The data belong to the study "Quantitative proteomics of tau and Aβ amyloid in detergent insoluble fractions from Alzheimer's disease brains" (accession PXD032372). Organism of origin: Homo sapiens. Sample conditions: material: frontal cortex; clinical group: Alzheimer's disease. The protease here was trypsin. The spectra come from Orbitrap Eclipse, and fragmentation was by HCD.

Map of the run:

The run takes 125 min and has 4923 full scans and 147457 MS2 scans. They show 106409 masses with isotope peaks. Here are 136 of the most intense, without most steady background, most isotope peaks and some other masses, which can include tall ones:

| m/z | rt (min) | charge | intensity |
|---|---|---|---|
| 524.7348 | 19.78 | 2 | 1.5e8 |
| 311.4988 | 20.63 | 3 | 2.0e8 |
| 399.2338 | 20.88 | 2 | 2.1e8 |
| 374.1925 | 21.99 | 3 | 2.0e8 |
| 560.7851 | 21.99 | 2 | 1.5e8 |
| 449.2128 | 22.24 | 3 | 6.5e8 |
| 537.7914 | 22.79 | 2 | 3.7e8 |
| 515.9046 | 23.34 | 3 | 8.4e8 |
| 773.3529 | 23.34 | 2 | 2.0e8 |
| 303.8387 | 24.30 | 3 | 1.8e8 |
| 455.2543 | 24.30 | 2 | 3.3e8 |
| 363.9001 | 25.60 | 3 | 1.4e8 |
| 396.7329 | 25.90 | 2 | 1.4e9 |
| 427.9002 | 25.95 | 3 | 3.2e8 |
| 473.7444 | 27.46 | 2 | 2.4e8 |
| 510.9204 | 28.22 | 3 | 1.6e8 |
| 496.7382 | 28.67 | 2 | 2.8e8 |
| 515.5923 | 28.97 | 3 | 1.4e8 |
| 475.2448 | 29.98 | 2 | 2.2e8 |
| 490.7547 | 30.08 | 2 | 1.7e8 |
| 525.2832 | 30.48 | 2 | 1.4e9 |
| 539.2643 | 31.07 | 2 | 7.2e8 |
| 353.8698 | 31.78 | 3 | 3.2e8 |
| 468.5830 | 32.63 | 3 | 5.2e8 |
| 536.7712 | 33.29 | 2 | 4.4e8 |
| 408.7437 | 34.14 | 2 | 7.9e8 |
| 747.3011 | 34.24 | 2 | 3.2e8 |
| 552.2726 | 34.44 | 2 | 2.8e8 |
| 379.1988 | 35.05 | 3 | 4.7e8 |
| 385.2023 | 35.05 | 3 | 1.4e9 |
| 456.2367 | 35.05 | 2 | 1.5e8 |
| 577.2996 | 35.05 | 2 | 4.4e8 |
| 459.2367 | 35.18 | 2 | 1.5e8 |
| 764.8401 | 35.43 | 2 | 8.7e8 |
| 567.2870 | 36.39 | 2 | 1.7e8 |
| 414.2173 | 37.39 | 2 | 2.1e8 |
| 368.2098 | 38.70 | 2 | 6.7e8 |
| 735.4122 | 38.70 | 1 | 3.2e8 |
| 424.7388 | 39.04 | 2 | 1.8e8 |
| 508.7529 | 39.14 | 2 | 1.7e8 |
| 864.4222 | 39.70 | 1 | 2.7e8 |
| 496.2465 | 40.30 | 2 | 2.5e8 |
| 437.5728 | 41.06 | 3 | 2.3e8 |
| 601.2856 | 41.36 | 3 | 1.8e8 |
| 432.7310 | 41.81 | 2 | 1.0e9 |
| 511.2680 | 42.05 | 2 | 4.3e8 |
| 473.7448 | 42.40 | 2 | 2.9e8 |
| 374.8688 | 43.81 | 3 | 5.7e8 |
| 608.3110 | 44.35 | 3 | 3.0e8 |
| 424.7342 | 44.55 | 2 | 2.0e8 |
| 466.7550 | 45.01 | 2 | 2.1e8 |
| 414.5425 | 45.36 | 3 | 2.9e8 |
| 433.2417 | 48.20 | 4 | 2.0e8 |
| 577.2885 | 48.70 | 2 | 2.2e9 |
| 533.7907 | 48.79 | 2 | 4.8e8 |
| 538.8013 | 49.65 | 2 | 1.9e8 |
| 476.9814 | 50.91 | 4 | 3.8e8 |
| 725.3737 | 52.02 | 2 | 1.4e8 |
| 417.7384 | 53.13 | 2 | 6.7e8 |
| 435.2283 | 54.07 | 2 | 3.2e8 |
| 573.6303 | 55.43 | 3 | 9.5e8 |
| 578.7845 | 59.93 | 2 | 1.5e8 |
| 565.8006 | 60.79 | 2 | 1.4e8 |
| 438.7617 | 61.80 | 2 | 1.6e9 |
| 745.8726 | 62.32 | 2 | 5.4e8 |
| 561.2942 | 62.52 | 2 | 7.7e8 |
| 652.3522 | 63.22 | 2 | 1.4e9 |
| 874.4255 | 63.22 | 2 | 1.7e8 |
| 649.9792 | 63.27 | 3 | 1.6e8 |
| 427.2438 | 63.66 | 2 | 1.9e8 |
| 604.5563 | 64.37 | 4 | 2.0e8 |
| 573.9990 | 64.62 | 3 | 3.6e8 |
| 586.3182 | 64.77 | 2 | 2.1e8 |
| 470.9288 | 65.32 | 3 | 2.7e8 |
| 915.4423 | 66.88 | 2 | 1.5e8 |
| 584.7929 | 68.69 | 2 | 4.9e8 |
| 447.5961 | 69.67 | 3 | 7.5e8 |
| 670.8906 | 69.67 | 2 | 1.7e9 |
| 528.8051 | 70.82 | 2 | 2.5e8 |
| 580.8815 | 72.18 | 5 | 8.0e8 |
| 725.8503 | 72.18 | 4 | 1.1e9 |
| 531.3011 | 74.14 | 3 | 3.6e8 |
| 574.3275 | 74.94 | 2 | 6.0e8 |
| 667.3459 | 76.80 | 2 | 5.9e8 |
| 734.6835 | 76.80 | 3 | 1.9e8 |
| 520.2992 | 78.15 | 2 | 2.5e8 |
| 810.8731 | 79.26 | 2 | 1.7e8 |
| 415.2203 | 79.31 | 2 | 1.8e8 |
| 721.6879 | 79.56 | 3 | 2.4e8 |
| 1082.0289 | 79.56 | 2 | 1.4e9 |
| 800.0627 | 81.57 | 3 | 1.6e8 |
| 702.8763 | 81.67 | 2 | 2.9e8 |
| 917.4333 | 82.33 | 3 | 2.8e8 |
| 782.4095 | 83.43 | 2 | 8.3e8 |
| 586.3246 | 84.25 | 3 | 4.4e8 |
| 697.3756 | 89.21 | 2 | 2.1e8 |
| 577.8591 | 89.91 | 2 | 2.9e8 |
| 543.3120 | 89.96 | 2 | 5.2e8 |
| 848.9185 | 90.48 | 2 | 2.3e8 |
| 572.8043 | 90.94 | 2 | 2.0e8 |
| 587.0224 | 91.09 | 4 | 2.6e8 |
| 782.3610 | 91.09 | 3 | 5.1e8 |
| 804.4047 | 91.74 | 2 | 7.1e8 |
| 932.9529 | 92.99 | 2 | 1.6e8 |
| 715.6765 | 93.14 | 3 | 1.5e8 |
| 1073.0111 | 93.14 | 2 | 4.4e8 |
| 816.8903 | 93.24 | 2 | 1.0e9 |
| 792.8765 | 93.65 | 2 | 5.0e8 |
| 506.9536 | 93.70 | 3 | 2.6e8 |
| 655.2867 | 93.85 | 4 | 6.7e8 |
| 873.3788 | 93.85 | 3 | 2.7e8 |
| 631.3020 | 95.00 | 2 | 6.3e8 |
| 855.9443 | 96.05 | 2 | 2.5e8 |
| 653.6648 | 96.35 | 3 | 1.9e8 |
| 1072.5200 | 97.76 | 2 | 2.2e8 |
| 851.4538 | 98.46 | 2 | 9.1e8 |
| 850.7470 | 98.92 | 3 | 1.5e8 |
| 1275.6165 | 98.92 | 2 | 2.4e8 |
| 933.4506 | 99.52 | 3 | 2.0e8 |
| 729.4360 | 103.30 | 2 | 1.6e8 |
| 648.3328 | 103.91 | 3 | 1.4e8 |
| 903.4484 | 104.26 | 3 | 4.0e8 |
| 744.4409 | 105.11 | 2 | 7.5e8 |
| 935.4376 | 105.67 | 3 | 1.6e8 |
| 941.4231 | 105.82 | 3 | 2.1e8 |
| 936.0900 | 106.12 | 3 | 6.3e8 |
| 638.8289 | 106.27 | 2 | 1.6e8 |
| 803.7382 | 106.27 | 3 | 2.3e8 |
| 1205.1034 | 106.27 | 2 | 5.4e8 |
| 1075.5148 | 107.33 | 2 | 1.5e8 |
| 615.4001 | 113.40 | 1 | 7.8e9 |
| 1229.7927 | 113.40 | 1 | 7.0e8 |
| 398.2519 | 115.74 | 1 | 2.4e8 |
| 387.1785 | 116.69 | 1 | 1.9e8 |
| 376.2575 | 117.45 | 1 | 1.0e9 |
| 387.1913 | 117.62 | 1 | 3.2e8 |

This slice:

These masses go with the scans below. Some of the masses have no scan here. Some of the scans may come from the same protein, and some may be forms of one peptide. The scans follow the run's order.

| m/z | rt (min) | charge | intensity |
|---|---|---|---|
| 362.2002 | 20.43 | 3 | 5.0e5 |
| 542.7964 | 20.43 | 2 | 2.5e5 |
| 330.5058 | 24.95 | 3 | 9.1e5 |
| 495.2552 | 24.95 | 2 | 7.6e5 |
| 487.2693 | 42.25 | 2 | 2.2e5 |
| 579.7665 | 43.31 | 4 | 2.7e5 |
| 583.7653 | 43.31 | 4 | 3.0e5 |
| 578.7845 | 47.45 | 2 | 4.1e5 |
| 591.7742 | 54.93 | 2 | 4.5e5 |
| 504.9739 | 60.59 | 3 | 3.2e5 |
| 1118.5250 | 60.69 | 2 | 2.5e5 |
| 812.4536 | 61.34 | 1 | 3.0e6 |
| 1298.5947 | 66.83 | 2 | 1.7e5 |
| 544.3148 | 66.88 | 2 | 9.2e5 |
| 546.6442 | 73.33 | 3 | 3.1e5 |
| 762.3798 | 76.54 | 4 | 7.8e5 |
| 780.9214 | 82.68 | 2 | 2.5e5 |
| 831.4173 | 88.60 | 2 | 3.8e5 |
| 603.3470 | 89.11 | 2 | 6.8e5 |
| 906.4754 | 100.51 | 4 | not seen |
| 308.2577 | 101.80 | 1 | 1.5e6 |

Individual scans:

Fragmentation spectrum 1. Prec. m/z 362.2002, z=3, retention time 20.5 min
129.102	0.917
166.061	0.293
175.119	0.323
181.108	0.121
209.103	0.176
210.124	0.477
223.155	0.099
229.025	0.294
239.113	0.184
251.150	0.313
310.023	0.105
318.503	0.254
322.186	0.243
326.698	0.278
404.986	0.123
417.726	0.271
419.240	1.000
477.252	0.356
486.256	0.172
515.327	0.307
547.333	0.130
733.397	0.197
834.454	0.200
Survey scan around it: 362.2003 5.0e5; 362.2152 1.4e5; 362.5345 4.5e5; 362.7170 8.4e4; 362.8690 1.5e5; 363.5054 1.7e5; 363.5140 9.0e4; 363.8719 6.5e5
What each peak is: 175.119 y(1) +R; 322.186 y(2) +F; 419.240 y(3) +P; 210.124 y(3)^2+; 547.333 y(4) +K; 733.397 y(6) +GE; 834.454 y(7) +T; 417.726 y(7)^2+; 486.256 y(8)^2+ +H; 251.150 b(2) +IH; 477.252 y(8)-H2O^2+; 223.155 a(2); 239.113 int HT
Candidates, best first:
* IHTGEKPFR, probability 0.95

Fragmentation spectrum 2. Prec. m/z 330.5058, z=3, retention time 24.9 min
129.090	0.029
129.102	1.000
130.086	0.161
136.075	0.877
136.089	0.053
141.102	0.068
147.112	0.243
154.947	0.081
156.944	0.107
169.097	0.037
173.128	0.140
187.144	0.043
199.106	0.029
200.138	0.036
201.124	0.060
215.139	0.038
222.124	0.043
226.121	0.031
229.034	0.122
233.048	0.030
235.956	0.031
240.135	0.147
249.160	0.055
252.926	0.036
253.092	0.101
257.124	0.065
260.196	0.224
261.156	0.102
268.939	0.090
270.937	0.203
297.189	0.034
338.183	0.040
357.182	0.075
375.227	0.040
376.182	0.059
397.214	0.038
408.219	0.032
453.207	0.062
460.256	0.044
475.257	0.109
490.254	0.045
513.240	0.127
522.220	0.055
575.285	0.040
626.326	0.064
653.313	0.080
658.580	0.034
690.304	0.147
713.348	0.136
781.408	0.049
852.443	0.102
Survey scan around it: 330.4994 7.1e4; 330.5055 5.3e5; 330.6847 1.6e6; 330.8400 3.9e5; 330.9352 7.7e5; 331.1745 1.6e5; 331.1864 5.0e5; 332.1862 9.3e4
What each peak is: 147.112 y(1) +K; 261.156 y(2) +N; 376.182 y(3) +D; 513.240 y(4) +H; 257.124 y(4)^2+; 626.326 y(5) +L; 357.182 y(6)^2+ +S; 129.102 y(1)-H2O; 130.086 y(1)-NH3; 249.160 a(2); 338.183 int SLH; 453.207 int SLHD; 136.075 Imm-Y
Candidates, best first:
* YLSLHDNK, probability 0.99

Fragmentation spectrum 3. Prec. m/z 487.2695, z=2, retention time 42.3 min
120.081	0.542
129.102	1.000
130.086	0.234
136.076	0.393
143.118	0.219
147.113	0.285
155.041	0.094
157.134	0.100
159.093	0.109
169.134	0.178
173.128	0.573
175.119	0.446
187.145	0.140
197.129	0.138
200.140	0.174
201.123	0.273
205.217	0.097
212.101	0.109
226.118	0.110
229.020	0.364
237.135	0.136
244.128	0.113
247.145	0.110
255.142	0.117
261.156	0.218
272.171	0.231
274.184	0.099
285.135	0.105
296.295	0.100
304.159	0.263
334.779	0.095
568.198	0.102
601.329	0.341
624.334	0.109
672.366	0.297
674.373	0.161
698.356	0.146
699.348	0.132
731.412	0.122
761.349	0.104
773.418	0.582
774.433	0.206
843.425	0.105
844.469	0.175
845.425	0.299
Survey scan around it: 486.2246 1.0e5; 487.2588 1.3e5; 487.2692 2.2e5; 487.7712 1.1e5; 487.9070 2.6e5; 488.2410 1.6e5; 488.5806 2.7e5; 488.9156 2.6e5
What each peak is: 175.119 y(1) +R; 272.171 y(2) +P; 601.329 y(5) +LSE; 672.366 y(6) +A; 773.418 y(7) +T; 201.123 b(2) +SL; 255.142 y(2)-NH3; 173.128 a(2)
Candidates, best first:
* SLTALSEPR, probability 0.80
* something else, probability 0.20

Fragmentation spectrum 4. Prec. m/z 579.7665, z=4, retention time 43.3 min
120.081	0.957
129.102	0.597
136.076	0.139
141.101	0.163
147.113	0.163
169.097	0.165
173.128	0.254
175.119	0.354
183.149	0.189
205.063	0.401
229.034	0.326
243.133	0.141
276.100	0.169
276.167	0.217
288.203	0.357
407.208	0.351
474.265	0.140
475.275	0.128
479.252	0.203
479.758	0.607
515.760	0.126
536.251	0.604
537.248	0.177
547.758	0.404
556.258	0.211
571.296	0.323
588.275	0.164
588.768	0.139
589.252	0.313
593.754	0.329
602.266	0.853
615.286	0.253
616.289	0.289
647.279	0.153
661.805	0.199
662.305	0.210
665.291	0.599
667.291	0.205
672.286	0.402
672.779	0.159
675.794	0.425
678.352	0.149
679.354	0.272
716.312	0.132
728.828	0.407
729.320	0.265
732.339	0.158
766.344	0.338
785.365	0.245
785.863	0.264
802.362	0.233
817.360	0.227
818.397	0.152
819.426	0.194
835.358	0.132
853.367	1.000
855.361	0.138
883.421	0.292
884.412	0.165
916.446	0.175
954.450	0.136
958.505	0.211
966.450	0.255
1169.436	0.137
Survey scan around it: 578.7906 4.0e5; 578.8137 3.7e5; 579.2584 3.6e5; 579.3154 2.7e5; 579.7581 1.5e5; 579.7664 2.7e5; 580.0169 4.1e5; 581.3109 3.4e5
What each peak is: 175.119 y(1) +R; 276.167 y(2) +T; 407.208 y(3) +M; 536.251 y(4) +E; 665.291 y(5) +E; 766.344 y(6) +T; 853.367 y(7) +S; 966.450 y(8) +I; 589.252 b(5); 602.266 b(10)^2+; 675.794 b(11)^2+ +F; 732.339 b(12)^2+ +I; 647.279 y(5)-H2O; 835.358 y(7)-H2O; 593.754 b(10)-NH3^2+; 667.291 b(11)-NH3^2+; 120.081 Imm-F; 136.076 Imm-Y
Candidates, best first:
* KSEEDGKEYHFISTEEMTR, probability 0.99

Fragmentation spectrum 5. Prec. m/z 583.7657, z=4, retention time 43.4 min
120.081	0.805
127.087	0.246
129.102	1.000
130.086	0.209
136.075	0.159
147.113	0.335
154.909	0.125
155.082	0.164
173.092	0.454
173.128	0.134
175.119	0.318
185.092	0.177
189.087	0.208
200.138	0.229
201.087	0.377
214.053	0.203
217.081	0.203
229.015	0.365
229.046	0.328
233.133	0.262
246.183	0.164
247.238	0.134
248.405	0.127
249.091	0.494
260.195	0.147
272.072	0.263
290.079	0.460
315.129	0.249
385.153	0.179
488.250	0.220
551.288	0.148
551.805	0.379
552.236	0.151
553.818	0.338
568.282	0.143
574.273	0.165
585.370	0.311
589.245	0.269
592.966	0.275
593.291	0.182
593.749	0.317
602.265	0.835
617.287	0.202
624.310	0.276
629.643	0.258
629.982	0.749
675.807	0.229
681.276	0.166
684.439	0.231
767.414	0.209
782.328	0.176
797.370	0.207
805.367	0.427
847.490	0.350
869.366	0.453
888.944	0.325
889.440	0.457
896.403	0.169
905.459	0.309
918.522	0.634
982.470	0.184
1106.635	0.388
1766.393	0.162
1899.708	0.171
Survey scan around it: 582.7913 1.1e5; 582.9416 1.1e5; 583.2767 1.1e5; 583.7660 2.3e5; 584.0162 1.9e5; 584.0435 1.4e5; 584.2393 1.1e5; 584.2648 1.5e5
Against scan 4, this peptide measures about 16.00 Da heavier. Recurring here: that scan's b(5), b(10)^2+, b(11)^2+ and y(1). Shifted by that mass: scan 4's y(4) to 552.236, y(5) to 681.276, y(6) to 782.328, y(7) to 869.366.
What each peak is: 175.119 y(1) +R; 552.236 y(4) +EM(+15.99)T; 681.276 y(5) +E; 782.328 y(6) +T; 869.366 y(7) +S; 982.470 y(8) +I; 173.092 b(3)^2+ +KSE; 589.245 b(5) +ED; 602.265 b(10)^2+; 675.807 b(11)^2+ +F; 617.287 y(5)-CH4SO; 805.367 y(7)-CH4SO; 315.129 b(6)-NH3^2+; 593.749 b(10)-NH3^2+; 120.081 Imm-F; 136.075 Imm-Y
Candidates, best first:
* KSEEDGKEYHFISTEEM(+15.99)TR, probability 0.99

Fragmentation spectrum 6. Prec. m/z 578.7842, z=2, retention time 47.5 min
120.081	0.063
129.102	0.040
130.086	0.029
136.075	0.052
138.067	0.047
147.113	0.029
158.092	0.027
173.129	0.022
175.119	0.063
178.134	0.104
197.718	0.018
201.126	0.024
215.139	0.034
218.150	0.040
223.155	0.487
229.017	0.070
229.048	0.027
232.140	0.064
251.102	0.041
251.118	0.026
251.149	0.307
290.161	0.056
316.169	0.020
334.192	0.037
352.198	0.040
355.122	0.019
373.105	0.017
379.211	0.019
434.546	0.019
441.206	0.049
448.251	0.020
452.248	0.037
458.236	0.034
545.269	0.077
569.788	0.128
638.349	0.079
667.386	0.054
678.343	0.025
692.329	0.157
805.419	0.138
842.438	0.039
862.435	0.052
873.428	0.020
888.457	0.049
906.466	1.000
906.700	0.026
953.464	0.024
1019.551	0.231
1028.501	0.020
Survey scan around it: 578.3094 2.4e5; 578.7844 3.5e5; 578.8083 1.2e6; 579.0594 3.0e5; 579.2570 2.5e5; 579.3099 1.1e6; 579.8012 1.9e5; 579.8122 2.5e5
What each peak is: 147.113 y(1) +K; 218.150 y(2) +A; 452.248 y(4) +YA; 638.349 y(6) +SV; 842.438 y(8) +GF; 1028.501 y(10) +GE; 129.102 y(1)-H2O; 130.086 y(1)-NH3; 201.126 y(2)-NH3; 953.464 y(9)-H2O; 355.122 b(4)-NH3; 158.092 a(2); 120.081 Imm-F; 136.075 Imm-Y
Candidates, best first:
* QGEGFSVYAAK, probability 0.90

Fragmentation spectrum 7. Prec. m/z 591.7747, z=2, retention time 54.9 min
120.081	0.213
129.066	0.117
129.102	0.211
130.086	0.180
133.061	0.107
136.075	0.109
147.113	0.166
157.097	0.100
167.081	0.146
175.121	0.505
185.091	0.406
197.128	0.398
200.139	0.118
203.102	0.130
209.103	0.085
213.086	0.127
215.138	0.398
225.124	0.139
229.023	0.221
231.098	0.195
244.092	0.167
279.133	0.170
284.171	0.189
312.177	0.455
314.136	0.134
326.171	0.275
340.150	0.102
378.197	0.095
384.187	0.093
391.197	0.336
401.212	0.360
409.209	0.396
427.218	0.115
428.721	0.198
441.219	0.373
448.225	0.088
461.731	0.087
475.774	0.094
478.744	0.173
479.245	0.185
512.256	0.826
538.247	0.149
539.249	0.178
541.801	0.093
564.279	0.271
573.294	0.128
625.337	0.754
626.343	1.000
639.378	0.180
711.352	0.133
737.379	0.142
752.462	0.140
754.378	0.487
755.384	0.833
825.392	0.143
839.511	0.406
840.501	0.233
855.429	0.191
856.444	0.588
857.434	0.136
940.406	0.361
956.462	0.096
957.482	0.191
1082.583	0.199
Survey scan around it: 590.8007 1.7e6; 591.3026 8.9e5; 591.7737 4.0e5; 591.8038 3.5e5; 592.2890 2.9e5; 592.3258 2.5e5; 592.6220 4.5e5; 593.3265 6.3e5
What each peak is: 175.121 y(1) +R; 401.212 y(3) +PE; 564.279 y(4) +Y; 711.352 y(5) +F; 825.392 y(6) +N; 940.406 y(7) +D; 384.187 y(3)-NH3; 225.124 b(2)-H2O; 340.150 b(3)-H2O; 215.138 a(2); 120.081 Imm-F; 136.075 Imm-Y
Candidates, best first:
* EIDNFYPER, probability 0.98

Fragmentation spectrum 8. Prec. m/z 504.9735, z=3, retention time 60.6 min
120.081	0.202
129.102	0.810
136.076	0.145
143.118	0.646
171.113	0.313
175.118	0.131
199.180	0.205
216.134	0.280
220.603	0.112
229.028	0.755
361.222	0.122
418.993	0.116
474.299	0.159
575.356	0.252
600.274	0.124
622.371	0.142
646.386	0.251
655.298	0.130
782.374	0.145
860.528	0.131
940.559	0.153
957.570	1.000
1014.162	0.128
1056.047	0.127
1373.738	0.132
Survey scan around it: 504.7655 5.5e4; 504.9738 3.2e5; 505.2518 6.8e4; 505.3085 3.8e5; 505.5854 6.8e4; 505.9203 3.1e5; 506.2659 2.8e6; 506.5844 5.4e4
What each peak is: 175.118 y(1) +R; 361.222 y(3) +SV; 474.299 y(4) +L; 575.356 y(5) +T; 646.386 y(6) +A; 860.528 y(8) +TL; 957.570 y(9) +P; 622.371 y(12)^2+ +ASK; 171.113 b(2) +GL; 940.559 y(9)-NH3; 143.118 a(2); 216.134 int SK
Candidates, best first:
* GLVASKPTLATLSVR, probability 0.99

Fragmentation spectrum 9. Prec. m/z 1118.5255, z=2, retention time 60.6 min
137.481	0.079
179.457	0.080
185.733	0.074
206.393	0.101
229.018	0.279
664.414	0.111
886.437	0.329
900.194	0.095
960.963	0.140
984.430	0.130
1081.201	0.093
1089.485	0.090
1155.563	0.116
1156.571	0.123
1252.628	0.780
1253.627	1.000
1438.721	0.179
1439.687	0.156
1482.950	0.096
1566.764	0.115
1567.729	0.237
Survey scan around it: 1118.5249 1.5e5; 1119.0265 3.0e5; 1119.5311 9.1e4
What each peak is: 886.437 y(10); 1155.563 y(13) +PAT; 1252.628 y(14) +P; 1566.764 y(18); 984.430 b(11); 1156.571 y(13) isotope; 1253.627 y(14) isotope
Candidates, best first:
* LGEPDSAGAGEPPATPAGLGSGGDR, probability 0.60
* something else, probability 0.40

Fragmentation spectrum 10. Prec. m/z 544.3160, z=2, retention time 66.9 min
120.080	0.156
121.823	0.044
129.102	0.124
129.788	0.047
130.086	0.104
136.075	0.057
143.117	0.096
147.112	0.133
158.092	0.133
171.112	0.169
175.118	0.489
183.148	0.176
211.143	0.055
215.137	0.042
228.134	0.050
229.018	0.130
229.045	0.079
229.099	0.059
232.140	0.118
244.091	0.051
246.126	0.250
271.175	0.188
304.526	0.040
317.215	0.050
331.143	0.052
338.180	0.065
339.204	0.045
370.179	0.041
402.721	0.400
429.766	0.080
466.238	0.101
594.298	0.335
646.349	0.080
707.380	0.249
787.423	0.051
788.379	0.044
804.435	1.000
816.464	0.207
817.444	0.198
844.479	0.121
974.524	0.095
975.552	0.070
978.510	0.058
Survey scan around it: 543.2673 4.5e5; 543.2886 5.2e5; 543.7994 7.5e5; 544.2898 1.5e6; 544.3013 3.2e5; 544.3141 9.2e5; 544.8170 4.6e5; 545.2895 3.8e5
What each peak is: 175.118 y(1) +R; 338.180 y(2) +Y; 466.238 y(3) +Q; 594.298 y(4) +Q; 707.380 y(5) +L; 804.435 y(6) +P; 402.721 y(6)^2+; 974.524 y(8) +GL; 171.112 b(2) +LG; 158.092 y(1)-NH3; 143.117 a(2); 183.148 int LP-CO; 211.143 int LP; 339.204 int PLQ; 136.075 Imm-Y
Candidates, best first:
* LGLPLQQYR, probability 0.99

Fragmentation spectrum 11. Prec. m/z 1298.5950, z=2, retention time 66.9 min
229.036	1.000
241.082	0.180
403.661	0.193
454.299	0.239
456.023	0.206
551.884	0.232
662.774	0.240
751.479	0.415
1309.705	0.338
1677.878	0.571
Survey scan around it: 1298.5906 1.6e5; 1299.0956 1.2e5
What each peak is: 454.299 y(4); 751.479 y(7) +PLS; 1309.705 y(15); 1677.878 y(19)
Candidates, best first:
* SGEEEEEEPEAAGTGSAGGAPLSPLPK, probability 0.60
* something else, probability 0.40

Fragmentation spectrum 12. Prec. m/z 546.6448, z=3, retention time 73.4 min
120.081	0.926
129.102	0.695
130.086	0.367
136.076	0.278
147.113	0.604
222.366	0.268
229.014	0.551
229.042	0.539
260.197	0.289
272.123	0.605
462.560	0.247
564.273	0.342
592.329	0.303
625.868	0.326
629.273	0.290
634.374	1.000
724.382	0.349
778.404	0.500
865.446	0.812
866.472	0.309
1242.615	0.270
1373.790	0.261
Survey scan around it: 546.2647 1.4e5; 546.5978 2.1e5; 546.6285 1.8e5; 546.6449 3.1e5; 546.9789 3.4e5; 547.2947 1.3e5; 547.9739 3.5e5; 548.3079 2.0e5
What each peak is: no ion series assigned
Candidates, best first: no peptide assigned

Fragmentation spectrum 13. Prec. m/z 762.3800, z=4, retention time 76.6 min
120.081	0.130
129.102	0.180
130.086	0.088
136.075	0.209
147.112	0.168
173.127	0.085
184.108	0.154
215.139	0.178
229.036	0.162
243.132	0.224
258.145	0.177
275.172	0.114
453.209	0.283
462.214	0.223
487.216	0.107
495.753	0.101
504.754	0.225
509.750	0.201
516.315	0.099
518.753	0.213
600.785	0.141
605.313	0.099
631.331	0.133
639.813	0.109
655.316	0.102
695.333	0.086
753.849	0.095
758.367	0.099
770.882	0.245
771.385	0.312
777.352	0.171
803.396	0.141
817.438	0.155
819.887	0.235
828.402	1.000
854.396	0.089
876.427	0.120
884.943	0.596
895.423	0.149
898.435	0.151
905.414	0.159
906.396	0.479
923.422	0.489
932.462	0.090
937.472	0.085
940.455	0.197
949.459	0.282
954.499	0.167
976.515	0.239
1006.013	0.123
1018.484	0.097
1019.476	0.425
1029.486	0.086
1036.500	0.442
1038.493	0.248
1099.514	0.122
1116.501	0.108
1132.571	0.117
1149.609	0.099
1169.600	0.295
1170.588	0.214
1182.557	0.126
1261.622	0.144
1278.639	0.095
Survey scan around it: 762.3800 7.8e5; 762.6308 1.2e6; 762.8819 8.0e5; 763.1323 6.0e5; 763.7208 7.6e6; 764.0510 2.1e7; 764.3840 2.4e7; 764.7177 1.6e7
What each peak is: 147.112 y(1) +K; 275.172 y(2) +Q; 516.315 y(4) +QL; 631.331 y(5) +D; 817.438 y(7) +SV; 954.499 y(8) +H; 1169.600 y(10) +TN; 770.882 y(14)^2+; 828.402 y(15)^2+ +N(+0.98); 884.943 y(16)^2+ +I; 949.459 y(17)^2+ +E; 1006.013 y(18)^2+ +L; 923.422 b(9); 462.214 b(9)^2+; 1036.500 b(10) +I; 518.753 b(10)^2+; 1149.609 b(11) +L; 1278.639 b(12) +E; 639.813 b(12)^2+; 129.102 y(1)-H2O; 130.086 y(1)-NH3; 258.145 y(2)-NH3; 937.472 y(8)-NH3; 819.887 y(15)-NH3^2+; 876.427 y(16)-NH3^2+; 940.455 y(17)-H2O^2+; 605.313 b(6)-NH3; 777.352 b(8)-NH3; 905.414 b(9)-H2O; 906.396 b(9)-NH3; 453.209 b(9)-H2O^2+; 1018.484 b(10)-H2O; 1019.476 b(10)-NH3; 509.750 b(10)-H2O^2+; 1132.571 b(11)-NH3; 1261.622 b(12)-NH3; 1038.493 b(20)-NH3^2+; 895.423 a(9); 215.139 int EI-CO; 243.132 int EI; 771.385 y(14)^2+ isotope
Candidates, best first:
* QGSLHVGDEILEIN(+0.98)GTNVTNHSVDQLQK, probability 0.65
* QGSLHVGDEILEINGTN(+0.98)VTNHSVDQLQK, probability 0.10
* QGSLHVGDEILEINGTNVTN(+0.98)HSVDQLQK, probability 0.10

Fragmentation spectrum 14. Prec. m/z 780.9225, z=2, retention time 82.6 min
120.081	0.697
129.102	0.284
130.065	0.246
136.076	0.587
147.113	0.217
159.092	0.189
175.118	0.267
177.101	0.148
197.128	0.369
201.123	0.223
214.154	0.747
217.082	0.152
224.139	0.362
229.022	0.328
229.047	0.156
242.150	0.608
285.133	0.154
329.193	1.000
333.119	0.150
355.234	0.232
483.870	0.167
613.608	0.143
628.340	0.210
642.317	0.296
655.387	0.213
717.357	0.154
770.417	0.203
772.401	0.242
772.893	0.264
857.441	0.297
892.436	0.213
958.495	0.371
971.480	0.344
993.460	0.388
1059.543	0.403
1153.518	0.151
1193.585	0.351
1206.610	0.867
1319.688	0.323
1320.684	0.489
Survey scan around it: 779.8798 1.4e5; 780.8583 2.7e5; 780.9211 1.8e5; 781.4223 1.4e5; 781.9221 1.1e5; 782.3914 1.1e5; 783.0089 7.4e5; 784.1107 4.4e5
What each peak is: 175.118 y(1) +R; 329.193 y(3) +PG; 655.387 y(6) +NLV; 770.417 y(7) +D; 857.441 y(8) +S; 958.495 y(9) +T; 1059.543 y(10) +T; 1206.610 y(11) +F; 1319.688 y(12) +I; 242.150 b(2) +QL; 355.234 b(3) +I; 224.139 b(2)-H2O; 214.154 a(2); 772.401 parent-NH3^2+; 197.128 int VP; 120.081 Imm-F; 1320.684 y(12) isotope
Candidates, best first:
* QLIFTTSDNLVPGR, probability 0.99

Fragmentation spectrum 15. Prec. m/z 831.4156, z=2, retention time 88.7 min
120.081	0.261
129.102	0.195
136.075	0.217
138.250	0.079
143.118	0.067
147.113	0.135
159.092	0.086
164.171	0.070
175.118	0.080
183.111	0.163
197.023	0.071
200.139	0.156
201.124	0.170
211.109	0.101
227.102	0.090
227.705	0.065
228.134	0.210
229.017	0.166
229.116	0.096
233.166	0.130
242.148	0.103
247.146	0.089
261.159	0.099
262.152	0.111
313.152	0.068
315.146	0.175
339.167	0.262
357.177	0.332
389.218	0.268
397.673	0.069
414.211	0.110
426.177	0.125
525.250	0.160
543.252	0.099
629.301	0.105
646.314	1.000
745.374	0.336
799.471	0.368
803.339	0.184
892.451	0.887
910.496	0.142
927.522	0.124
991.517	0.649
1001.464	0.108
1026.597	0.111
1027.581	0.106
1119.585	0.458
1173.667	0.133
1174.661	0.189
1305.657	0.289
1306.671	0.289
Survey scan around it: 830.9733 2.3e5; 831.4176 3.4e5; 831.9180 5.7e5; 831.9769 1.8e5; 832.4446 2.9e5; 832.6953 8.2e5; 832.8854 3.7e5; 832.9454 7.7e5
What each peak is: 175.118 y(1) +R; 262.152 y(2) +S; 646.314 y(6); 745.374 y(7) +V; 892.451 y(8) +F; 991.517 y(9) +V; 1119.585 y(10) +Q; 1305.657 y(11) +W; 229.116 b(2) +EV; 357.177 b(3) +Q; 543.252 b(4) +W; 211.109 b(2)-H2O; 339.167 b(3)-H2O; 525.250 b(4)-H2O; 201.124 a(2); 200.139 int VQ-CO; 228.134 int VQ; 247.146 int VF; 315.146 int QW; 414.211 int VQW; 120.081 Imm-F; 159.092 Imm-W; 1306.671 y(11) isotope
Candidates, best first:
* EVQWQVFVPSAESR, probability 0.99

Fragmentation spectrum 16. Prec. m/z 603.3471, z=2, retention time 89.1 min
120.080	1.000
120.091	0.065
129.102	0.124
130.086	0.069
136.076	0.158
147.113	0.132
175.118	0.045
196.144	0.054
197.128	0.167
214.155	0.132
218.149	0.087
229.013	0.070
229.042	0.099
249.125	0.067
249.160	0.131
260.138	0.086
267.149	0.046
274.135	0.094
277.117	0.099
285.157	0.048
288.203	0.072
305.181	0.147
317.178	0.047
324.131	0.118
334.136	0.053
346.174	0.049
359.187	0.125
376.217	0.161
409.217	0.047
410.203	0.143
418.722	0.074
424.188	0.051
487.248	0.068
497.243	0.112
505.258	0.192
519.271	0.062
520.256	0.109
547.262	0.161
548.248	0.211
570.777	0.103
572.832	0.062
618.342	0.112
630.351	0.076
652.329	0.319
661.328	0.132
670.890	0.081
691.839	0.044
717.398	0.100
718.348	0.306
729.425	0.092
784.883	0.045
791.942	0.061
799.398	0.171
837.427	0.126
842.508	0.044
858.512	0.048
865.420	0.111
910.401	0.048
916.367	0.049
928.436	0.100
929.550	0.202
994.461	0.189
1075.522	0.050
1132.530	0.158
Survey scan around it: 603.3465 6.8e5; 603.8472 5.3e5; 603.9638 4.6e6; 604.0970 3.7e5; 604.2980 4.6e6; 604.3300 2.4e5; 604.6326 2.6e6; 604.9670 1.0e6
What each peak is: 175.118 y(1) +R; 288.203 y(2) +L; 630.351 y(5) +NLD; 729.425 y(6) +V; 842.508 y(7) +L; 929.550 y(8) +S; 346.174 b(3)-H2O; 249.160 a(2); 136.076 Imm-Y
Candidates, best first:
* LYSLVNLDLR, probability 0.90
Likely co-fragmented peptide: QLADHLGFEFFEASAK (3+, m/z 603.96): 147.113 y(1); 218.149 y(2); 305.181 y(3); 376.217 y(4); 505.258 y(5); 652.329 y(6); 799.398 y(7); 928.436 y(8); 1132.530 y(10)

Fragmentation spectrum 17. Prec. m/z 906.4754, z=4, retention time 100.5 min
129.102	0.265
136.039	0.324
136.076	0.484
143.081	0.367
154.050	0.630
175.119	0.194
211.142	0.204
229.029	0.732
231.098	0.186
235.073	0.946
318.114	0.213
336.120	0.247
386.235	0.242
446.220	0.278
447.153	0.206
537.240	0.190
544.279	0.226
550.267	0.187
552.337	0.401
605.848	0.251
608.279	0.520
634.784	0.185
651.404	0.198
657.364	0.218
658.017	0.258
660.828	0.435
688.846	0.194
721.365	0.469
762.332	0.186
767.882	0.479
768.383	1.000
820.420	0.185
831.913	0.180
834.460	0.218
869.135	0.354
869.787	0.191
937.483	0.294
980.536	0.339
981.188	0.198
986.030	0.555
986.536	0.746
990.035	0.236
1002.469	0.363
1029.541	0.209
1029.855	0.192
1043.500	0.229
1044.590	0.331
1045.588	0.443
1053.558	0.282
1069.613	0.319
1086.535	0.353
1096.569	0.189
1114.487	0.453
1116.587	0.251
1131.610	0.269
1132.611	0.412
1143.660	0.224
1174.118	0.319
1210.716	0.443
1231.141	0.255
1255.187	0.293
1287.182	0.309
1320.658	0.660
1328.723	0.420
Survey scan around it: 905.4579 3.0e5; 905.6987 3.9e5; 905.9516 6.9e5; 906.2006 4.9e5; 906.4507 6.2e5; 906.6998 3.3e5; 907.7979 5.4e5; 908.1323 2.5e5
What each peak is: no ion series assigned
Candidates, best first: unknown

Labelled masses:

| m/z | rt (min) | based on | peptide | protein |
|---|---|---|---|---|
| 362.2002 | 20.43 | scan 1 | IHTGEKPFR | ZNF148 (or a close relative) |
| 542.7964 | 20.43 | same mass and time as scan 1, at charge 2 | IHTGEKPFR | ZNF148 (or a close relative) |
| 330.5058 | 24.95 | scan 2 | YLSLHDNK | WDR82 |
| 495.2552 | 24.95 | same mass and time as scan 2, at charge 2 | YLSLHDNK | WDR82 |
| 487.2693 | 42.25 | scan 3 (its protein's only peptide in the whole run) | SLTALSEPR (uncertain) | RAI1, if the peptide is right (rests on one peptide) |
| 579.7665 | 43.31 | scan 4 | KSEEDGKEYHFISTEEMTR | MPP1 |
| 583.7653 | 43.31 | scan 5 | KSEEDGKEYHFISTEEM(+15.99)TR | MPP1 |
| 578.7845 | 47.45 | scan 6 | QGEGFSVYAAK | DMWD |
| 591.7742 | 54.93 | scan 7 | EIDNFYPER | SSH3 |
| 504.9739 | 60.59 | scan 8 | GLVASKPTLATLSVR | NISCH |
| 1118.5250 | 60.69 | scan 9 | LGEPDSAGAGEPPATPAGLGSGGDR (uncertain) | DMWD, if the peptide is right |
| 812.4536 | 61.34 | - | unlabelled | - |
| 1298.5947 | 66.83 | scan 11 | SGEEEEEEPEAAGTGSAGGAPLSPLPK (uncertain) | DMWD, if the peptide is right |
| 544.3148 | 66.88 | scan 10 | LGLPLQQYR | SSH3 |
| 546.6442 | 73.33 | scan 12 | unlabelled | - |
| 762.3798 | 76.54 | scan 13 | QGSLHVGDEILEIN(+0.98)GTNVTNHSVDQLQK (site uncertain) | MPP1 |
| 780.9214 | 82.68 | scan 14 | QLIFTTSDNLVPGR | NR2C2 |
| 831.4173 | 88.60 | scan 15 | EVQWQVFVPSAESR | NISCH |
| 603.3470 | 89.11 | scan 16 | LYSLVNLDLR | NISCH |
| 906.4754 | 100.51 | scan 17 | unlabelled | - |
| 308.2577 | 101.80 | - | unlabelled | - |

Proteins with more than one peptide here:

- Scans 4, 5 and 13: 2 peptides of 55 kDa erythrocyte membrane protein (MPP1, Q00013). These scans cover residues 108-135 and 323-341 of its 466 residues.
- Scans 7 and 10: 2 peptides of Protein phosphatase Slingshot homolog 3 (SSH3, Q8TE77). These scans cover residues 304-312 and 364-372 of its 659 residues.
- Scans 8, 15 and 16: 3 peptides of Nischarin (NISCH, Q9Y2I1). These scans cover residues 234-248, 376-385 and 1466-1479 of its 1504 residues.